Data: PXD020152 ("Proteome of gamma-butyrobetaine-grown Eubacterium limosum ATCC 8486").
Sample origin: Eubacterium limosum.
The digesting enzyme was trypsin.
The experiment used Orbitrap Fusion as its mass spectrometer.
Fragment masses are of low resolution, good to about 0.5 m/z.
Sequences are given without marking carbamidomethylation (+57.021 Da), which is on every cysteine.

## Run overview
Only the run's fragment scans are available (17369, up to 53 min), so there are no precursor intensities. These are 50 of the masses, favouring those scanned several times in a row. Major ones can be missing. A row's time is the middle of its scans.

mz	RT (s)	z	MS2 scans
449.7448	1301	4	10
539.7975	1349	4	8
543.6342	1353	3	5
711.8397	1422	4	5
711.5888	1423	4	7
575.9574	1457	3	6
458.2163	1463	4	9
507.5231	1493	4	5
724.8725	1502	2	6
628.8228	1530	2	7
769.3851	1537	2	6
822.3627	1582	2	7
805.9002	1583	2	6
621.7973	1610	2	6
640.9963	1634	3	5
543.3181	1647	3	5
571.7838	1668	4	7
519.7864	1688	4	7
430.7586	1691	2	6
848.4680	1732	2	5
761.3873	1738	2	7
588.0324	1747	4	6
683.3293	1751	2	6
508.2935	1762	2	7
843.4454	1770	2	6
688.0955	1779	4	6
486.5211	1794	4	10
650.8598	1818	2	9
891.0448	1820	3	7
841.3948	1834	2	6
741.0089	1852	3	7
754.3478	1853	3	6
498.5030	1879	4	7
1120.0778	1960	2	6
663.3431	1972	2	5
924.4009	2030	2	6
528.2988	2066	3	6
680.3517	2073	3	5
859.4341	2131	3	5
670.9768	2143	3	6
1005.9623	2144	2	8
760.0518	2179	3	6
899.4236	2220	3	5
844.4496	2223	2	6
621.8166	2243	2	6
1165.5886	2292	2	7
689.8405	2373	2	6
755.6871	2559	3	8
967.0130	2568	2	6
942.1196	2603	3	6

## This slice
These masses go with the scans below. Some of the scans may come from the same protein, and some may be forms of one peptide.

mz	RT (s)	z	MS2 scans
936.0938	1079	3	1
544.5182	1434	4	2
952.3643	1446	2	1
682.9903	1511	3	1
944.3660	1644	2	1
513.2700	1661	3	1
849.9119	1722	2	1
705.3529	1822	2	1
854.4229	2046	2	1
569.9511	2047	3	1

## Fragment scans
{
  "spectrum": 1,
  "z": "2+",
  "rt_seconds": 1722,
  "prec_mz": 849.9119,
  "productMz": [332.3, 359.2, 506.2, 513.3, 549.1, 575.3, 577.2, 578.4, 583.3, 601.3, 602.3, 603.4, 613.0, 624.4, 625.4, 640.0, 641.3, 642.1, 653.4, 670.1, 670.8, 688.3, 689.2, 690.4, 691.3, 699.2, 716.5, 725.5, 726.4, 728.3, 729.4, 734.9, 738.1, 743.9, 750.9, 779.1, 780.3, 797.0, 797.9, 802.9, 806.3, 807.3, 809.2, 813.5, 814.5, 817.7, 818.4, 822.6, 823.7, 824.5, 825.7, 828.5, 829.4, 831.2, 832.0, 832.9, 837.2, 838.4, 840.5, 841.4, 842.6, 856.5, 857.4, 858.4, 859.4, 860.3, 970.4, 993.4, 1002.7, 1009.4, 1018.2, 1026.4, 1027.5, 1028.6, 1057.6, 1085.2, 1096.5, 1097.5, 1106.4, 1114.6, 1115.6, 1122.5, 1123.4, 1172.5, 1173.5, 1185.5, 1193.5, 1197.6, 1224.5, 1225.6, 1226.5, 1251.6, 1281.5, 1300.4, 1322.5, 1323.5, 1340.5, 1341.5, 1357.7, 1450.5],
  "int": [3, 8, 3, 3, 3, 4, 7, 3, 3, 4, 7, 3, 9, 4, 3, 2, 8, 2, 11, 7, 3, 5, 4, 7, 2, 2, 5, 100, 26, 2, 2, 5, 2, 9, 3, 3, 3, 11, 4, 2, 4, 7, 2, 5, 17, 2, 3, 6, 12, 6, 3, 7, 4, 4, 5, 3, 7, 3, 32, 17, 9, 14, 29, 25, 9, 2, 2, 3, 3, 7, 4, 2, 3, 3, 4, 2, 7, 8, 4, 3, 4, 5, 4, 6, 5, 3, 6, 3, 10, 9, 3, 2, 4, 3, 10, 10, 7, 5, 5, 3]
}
Best match: VIEGQN[Deamidated]GYFIAM[Oxidation]PSR (near certain, 98%)
Explained peaks: 359.2 y3; 506.2 y4; 577.2 y5; 578.4 y5 M+1; 624.4 b6-H2O; 690.4 y6; 691.3 y6 M+1; 699.2 b7; 743.9 y13++; 840.5 parent-H2O++; 1009.4 b9; 1057.6 y9; 1122.5 b10; 1123.4 b10 M+1; 1172.5 y10; 1173.5 y10 M+1; 1193.5 b11; 1322.5 b12-H2O; 1323.5 b12-NH3; 1357.7 y12

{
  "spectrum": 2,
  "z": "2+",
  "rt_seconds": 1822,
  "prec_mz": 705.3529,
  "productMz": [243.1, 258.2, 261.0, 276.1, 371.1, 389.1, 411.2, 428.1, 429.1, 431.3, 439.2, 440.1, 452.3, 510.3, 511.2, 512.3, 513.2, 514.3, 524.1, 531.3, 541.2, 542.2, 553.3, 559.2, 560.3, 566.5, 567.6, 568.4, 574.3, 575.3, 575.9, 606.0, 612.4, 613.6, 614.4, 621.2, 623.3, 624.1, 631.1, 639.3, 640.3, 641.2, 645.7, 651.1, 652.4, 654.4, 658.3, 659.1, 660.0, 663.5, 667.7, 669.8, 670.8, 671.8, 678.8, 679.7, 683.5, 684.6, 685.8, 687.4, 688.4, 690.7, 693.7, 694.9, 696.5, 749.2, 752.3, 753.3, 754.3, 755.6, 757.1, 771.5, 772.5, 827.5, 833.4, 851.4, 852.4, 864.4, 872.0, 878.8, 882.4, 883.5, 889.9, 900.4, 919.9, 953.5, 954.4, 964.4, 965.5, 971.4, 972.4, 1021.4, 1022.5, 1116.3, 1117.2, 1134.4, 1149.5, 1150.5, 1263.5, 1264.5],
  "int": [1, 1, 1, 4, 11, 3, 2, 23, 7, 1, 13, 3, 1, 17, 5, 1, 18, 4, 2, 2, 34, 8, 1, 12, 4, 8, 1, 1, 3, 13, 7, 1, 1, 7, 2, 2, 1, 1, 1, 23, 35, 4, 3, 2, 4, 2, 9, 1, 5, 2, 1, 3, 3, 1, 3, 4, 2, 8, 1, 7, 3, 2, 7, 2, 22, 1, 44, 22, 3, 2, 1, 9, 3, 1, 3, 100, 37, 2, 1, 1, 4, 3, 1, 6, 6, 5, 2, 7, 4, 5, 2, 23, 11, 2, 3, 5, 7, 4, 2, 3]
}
Best match: EMQGIVLEAYEK (near certain, 99%)
Explained peaks: 276.1 y2; 371.1 b3-H2O; 389.1 b3; 428.1 b4-H2O; 439.2 y3; 440.1 y3 M+1; 510.3 y4; 511.2 y4 M+1; 541.2 b5-H2O; 559.2 b5; 560.3 b5 M+1; 575.3 y10++; 639.3 y5; 640.3 b6-H2O; 658.3 b6; 696.5 parent-H2O++; 752.3 y6; 771.5 b7; 772.5 b7 M+1; 833.4 y7-H2O; 851.4 y7; 852.4 y7 M+1; 882.4 b8-H2O; 900.4 b8; 953.5 b9-H2O; 964.4 y8; 965.5 y8 M+1; 971.4 b9; 972.4 b9 M+1; 1021.4 y9; 1022.5 y9 M+1; 1134.4 b10; 1149.5 y10; 1150.5 y10 M+1

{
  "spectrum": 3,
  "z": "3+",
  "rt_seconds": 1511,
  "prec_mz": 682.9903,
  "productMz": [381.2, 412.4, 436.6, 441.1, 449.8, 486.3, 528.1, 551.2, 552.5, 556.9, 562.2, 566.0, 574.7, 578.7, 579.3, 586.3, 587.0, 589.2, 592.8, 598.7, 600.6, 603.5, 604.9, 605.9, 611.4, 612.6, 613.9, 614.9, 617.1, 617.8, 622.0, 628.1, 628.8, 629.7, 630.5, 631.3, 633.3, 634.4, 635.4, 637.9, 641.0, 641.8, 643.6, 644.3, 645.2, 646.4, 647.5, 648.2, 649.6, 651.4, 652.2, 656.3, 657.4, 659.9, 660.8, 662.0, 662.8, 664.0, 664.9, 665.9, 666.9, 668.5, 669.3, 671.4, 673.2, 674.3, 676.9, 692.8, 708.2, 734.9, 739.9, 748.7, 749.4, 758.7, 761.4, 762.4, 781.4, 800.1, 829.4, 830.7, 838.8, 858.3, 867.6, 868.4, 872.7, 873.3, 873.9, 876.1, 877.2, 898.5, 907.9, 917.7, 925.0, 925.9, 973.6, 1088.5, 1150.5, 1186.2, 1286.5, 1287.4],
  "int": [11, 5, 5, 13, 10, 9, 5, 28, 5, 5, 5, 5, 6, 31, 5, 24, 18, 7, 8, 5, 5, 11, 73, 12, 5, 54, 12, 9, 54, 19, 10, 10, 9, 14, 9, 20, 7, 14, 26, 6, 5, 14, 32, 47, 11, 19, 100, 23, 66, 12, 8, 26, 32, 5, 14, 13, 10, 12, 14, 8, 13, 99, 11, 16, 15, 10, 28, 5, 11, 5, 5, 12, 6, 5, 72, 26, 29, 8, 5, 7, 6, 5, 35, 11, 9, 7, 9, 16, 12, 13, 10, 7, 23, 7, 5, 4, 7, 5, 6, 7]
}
Best match: TPDGDFKDICHPITSSTR (near certain, 99%)
Explained peaks: 381.2 b7++ or y7++; 486.3 b5 or b9-H2O++; 551.2 y5; 578.7 y15+++; 586.3 y10++; 617.1 y16+++; 633.3 b6; 643.6 b11++ or y11++; 646.4 y6-H2O; 649.6 y17+++; 708.2 y12++; 748.7 b13++; 761.4 y7 or b7; 781.4 y13++; 838.8 y14++; 867.6 y15++; 898.5 y8; 925.0 y16++; 973.6 y17++

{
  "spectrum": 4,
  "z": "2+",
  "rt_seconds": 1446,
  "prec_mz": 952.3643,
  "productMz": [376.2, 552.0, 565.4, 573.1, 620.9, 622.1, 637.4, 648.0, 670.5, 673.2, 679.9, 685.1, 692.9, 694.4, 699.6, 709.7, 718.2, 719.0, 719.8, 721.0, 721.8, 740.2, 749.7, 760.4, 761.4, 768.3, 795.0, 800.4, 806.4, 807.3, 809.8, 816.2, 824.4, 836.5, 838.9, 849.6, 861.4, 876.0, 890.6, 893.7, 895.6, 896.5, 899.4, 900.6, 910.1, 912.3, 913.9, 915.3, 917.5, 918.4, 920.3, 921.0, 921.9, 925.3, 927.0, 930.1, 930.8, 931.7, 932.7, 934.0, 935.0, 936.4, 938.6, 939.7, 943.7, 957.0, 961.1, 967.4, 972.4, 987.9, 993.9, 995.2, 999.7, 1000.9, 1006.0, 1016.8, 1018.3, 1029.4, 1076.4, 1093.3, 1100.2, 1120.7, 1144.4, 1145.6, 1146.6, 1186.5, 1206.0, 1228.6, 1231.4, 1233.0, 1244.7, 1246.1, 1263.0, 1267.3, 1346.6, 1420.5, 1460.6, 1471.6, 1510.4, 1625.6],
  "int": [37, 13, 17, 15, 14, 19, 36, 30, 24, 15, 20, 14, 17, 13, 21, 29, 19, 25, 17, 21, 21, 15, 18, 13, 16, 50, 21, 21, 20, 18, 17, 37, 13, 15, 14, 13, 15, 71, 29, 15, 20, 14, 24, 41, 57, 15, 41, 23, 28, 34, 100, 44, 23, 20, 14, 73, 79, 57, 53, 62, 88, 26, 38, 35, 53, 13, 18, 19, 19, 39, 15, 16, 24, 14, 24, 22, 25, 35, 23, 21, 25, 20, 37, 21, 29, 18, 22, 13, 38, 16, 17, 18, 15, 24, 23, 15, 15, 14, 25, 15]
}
Best match: VDNDDNSN[Deamidated]GGFMGM[Oxidation]GGGSR (very likely, 95%)
Explained peaks: 376.2 y4; 637.4 y7; 673.2 b6; 760.4 b7; 768.3 y8; 915.3 y9; 943.7 parent-H2O++; 972.4 y10; 1029.4 y11; 1144.4 y12; 1145.6 y12 M+1; 1231.4 y13; 1460.6 y15; 1471.6 b14; 1625.6 b17-NH3

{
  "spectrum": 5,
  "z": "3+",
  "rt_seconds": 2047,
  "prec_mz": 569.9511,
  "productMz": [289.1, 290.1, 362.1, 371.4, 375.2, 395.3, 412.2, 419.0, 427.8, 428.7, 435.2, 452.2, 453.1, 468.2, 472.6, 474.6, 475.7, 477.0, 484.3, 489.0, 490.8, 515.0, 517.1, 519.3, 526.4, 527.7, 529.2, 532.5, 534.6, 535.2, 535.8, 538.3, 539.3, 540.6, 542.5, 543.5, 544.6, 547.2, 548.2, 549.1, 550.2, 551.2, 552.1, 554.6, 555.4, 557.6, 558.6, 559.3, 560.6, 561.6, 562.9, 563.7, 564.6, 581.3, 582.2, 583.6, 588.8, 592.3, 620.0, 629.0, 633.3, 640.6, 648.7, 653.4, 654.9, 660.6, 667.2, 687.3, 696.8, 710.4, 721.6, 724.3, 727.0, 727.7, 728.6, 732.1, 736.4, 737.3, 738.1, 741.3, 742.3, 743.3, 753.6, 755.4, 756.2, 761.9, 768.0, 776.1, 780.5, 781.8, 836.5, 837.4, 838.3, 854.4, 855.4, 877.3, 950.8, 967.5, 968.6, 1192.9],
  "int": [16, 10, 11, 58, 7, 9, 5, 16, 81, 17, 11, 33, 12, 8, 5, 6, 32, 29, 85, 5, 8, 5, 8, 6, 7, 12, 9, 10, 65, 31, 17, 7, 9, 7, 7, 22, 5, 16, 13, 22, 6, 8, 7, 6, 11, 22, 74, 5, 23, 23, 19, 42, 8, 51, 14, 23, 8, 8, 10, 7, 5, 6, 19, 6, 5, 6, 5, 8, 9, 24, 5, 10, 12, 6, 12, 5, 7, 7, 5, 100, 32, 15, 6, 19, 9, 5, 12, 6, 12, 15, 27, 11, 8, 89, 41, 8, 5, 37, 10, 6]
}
Best match: QVALDLDVICEYNR (near certain, 99%)
Explained peaks: 289.1 y2; 371.4 y5++; 412.2 b4; 427.8 b8++; 435.2 y3-NH3; 452.2 y3; 453.1 y3 M+1; 484.3 b9++; 534.6 y8++; 555.4 b10-H2O++; 581.3 y4; 582.2 y4 M+1; 620.0 b11-H2O++; 648.7 y10++; 710.4 b12++; 741.3 y5; 742.3 y5 M+1; 755.4 b7; 756.2 b7 M+1; 854.4 y6 or b8; 967.5 b9; 968.6 b9 M+1

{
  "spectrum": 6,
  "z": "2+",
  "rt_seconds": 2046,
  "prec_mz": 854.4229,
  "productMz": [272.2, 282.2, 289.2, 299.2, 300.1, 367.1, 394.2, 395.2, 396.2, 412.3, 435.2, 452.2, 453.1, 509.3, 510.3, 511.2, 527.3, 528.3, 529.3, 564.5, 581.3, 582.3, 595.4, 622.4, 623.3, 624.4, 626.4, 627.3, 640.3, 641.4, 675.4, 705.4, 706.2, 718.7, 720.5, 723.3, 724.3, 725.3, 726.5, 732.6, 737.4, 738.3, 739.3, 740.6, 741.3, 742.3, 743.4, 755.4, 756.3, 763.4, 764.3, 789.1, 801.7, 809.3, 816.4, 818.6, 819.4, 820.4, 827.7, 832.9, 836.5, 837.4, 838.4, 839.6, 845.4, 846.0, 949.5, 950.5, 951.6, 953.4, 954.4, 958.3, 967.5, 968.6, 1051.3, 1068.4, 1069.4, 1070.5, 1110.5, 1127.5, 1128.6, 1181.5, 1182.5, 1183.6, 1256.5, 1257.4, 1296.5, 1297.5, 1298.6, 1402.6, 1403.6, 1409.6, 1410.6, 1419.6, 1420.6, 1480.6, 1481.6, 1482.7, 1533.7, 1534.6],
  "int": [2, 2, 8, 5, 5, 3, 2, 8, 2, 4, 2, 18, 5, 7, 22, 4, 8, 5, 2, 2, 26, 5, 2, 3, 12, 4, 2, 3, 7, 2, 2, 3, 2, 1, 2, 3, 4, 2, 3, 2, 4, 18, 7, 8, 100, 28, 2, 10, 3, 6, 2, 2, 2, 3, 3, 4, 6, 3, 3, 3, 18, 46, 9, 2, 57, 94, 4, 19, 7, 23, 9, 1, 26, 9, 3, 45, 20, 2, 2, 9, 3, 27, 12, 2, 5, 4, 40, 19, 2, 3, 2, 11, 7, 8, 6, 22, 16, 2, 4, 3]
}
The same neutral mass as scan 5, in a different charge state and at about the same time. Shared peaks include scan 5's b4, b7, b9, y2, y3, y4 and y5.
Best match: QVALDLDVICEYNR (near certain, 99%)
Explained peaks: 289.2 y2; 299.2 b3; 394.2 b4-H2O; 395.2 b4-NH3; 396.2 b4-NH3 M+1; 412.3 b4; 435.2 y3-NH3; 452.2 y3; 453.1 y3 M+1; 509.3 b5-H2O; 510.3 b5-NH3; 511.2 b5-NH3 M+1; 527.3 b5; 581.3 y4; 582.3 y4 M+1; 622.4 b6-H2O; 623.3 b6-NH3; 624.4 b6-NH3 M+1; 640.3 b6; 641.4 b6 M+1; 705.4 y11++; 723.3 y5-H2O; 724.3 y5-NH3; 725.3 y5-NH3 M+1; 737.4 b7-H2O; 738.3 b7-NH3; 739.3 b7-NH3 M+1; 741.3 y5; 742.3 y5 M+1; 755.4 b7; 756.3 b7 M+1; 836.5 b8-H2O; 837.4 b8-NH3 or y6-NH3; 845.4 parent-H2O++; 949.5 b9-H2O; 950.5 b9-NH3; 951.6 b9-NH3 M+1; 953.4 y7; 954.4 y7 M+1; 967.5 b9; 968.6 b9 M+1; 1068.4 y8; 1069.4 y8 M+1; 1110.5 b10-NH3; 1127.5 b10; 1128.6 b10 M+1; 1181.5 y9; 1182.5 y9 M+1; 1256.5 b11; 1257.4 b11 M+1; 1296.5 y10; 1297.5 y10 M+1; 1402.6 b12-NH3; 1403.6 b12-NH3 M+1; 1409.6 y11; 1410.6 y11 M+1; 1419.6 b12; 1420.6 b12 M+1; 1480.6 y12; 1481.6 y12 M+1; 1533.7 b13; 1534.6 b13 M+1

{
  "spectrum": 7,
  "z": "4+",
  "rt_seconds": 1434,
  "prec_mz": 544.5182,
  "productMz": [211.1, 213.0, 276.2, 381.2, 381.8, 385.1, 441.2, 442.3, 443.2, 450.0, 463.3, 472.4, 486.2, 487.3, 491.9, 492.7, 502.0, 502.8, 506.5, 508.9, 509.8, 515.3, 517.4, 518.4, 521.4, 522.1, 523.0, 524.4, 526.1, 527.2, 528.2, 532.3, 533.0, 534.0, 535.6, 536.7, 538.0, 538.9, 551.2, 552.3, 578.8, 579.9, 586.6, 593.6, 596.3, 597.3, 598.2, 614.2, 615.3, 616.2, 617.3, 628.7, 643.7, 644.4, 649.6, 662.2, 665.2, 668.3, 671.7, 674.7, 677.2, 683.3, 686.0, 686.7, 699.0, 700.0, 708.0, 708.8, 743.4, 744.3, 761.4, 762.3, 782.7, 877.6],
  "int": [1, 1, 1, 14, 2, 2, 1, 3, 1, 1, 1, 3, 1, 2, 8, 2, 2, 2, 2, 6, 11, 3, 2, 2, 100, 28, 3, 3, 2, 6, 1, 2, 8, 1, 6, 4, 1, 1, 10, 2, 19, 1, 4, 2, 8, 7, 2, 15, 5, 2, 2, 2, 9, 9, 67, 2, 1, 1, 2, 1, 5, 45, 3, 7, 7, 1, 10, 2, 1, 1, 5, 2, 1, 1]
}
Against scan 3, this peptide measures about 128.09 Da heavier. Shared peaks include scan 3's y5, y15+++ and y17+++.
Best match: KTPDGDFKDICHPITSSTR (near certain, 99%)
Explained peaks: 381.2 b7++ or y7++; 442.3 b4; 502.8 b9++; 521.4 y13+++; 551.2 y5; 552.3 y5 M+1; 578.8 y15+++; 596.3 b6-H2O; 614.2 b6; 615.3 b6 M+1; 643.7 y11++; 649.6 y17+++; 683.3 y18+++; 708.0 y12++ or b12++

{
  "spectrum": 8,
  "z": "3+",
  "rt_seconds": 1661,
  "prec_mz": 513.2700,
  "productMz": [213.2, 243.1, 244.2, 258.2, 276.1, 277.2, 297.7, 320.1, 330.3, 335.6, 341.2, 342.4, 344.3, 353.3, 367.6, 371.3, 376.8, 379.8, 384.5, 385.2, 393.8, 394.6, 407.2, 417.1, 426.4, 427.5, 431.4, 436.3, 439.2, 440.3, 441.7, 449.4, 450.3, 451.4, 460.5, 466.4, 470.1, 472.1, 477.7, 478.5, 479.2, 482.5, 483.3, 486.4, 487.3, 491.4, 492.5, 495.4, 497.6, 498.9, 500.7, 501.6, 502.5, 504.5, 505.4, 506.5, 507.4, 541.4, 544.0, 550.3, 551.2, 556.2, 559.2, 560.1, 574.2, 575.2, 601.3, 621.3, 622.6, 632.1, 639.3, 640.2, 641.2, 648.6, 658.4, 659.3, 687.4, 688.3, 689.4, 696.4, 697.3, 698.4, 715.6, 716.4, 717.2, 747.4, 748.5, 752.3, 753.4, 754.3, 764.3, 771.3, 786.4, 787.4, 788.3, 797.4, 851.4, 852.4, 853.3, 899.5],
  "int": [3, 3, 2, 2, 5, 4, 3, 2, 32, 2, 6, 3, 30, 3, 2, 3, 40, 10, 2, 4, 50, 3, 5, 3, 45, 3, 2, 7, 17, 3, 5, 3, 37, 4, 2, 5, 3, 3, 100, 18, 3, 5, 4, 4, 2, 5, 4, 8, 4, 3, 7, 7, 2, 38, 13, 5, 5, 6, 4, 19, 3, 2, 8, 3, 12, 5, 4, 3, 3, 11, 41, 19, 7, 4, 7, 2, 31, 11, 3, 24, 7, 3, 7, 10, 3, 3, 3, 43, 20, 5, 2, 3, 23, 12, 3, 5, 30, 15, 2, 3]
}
Compared with scan 2, the neutral mass is about 128.10 Da heavier. The peaks in common include scan 2's y2, y3, y5, y6 and y7. Shifted by that mass: that scan's b5 to 687.4 (b6 here), b6 to 786.4 (b7 here), b7 to 899.5 (b8 here).
Best match: KEMQGIVLEAYEK (near certain, 99%)
Explained peaks: 276.1 y2; 344.3 b6++; 376.8 y6++; 393.8 b7++; 426.4 y7++; 439.2 y3; 440.3 y3 M+1; 450.3 b8++; 550.3 b10++; 574.2 b5; 621.3 y5-H2O; 632.1 b11++ or y11-H2O++; 639.3 y5; 640.2 y5 M+1; 687.4 b6; 688.3 b6 M+1; 696.4 b12++ or y12-H2O++; 752.3 y6; 753.4 y6 M+1; 786.4 b7; 787.4 b7 M+1; 851.4 y7; 852.4 y7 M+1; 899.5 b8

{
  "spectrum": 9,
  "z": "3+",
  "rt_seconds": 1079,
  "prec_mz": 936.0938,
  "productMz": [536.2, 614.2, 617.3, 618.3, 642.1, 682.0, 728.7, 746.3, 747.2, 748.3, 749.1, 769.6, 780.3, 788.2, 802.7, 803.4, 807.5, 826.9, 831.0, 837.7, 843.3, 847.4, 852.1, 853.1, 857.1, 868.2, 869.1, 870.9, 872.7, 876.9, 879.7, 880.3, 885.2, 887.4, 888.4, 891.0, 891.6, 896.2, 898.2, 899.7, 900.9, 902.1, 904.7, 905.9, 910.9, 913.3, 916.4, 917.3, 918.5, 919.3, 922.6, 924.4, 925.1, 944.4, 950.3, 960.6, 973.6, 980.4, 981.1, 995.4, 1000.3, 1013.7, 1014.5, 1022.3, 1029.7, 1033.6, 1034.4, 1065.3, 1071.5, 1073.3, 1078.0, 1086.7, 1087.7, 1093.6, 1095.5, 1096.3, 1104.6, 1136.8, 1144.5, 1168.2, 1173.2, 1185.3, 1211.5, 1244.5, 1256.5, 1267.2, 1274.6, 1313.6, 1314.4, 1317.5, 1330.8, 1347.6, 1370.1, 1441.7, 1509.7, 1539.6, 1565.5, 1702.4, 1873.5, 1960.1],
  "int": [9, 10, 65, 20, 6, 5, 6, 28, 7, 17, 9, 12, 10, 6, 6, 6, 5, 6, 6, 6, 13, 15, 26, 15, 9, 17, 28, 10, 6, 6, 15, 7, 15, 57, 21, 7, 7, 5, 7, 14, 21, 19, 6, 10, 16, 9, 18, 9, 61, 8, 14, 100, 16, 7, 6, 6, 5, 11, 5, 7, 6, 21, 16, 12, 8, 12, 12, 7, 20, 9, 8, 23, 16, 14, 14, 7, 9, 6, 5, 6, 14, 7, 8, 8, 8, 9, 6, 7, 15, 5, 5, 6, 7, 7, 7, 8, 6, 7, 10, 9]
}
Best match: not identified

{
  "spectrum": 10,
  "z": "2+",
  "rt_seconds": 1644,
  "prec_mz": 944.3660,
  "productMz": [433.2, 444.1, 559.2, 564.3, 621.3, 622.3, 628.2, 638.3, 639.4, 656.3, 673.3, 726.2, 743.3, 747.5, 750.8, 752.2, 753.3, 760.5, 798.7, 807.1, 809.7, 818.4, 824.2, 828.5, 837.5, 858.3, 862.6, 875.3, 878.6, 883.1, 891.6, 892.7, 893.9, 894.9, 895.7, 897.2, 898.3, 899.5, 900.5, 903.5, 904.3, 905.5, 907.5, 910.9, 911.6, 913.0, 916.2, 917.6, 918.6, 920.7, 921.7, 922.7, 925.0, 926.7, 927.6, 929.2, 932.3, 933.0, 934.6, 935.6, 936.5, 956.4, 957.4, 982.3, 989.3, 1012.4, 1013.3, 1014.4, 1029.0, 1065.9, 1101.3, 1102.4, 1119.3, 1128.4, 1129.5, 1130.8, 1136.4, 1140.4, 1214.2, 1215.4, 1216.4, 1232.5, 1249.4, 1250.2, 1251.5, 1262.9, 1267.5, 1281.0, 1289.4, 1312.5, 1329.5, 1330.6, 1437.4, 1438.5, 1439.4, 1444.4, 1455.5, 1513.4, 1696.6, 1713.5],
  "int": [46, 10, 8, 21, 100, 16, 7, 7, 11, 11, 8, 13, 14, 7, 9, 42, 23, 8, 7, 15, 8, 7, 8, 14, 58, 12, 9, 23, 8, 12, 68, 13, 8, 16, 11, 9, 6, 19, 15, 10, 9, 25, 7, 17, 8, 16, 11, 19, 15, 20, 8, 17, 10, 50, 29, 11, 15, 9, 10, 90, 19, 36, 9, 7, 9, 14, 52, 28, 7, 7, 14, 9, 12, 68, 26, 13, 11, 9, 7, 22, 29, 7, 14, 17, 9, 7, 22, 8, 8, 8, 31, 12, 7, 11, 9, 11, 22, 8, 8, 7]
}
Relative to scan 4, this peptide measures about 16.00 Da lighter. Recurring here: that scan's b6. Moved by the same mass: scan 4's b14 to 1455.5, y7 to 621.3, y8 to 752.2, y9 to 899.5, y10 to 956.4.
Best match: VDNDDNSN[Deamidated]GGFMGMGGGSR (near certain, 99%)
Explained peaks: 433.2 y5; 444.1 b4; 559.2 b5; 564.3 y6; 621.3 y7; 622.3 y7 M+1; 656.3 b6-NH3 or y14-H2O++; 673.3 b6; 743.3 b7-NH3; 752.2 y8; 753.3 y8 M+1; 837.5 y17++; 858.3 b8-NH3; 875.3 b8; 894.9 y18++; 899.5 y9; 932.3 b9; 935.6 parent-H2O++; 956.4 y10; 957.4 y10 M+1; 989.3 b10; 1013.3 y11; 1014.4 y11 M+1; 1119.3 b11-NH3; 1128.4 y12; 1129.5 y12 M+1; 1136.4 b11; 1215.4 y13; 1249.4 b12-H2O; 1267.5 b12; 1312.5 y14-NH3; 1329.5 y14; 1330.6 y14 M+1; 1437.4 b14-H2O; 1438.5 b14-NH3; 1439.4 b14-NH3 M+1; 1444.4 y15; 1455.5 b14; 1696.6 b18-NH3; 1713.5 b18

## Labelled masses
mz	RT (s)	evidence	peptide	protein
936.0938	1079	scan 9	unknown	-
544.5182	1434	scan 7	KTPDGDFKDICHPITSSTR	spoVG
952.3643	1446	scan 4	VDNDDNSN[Deamidated]GGFMGM[Oxidation]GGGSR	Alkaline-shock protein (A0AAC9W1M5)
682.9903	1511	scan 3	TPDGDFKDICHPITSSTR	spoVG
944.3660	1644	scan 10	VDNDDNSN[Deamidated]GGFMGMGGGSR	Alkaline-shock protein (A0AAC9W1M5)
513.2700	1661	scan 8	KEMQGIVLEAYEK	spoVG
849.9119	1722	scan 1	VIEGQN[Deamidated]GYFIAM[Oxidation]PSR	spoVG
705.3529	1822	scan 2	EMQGIVLEAYEK	spoVG
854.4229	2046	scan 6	QVALDLDVICEYNR	Alkaline-shock protein (A0AAC9W1M5)
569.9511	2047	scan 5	QVALDLDVICEYNR	Alkaline-shock protein (A0AAC9W1M5)

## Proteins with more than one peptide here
- Scans 1, 2, 3, 7 and 8: 5 peptides of Putative septation protein SpoVG (spoVG, A0AAC9QTK1). These scans cover residues 36-82 of its 108 residues.
- Scans 4, 5, 6 and 10: 2 peptides of Alkaline-shock protein (B2M23_01000, A0AAC9W1M5). These scans cover residues 86-99 and 153-171 of its 173 residues.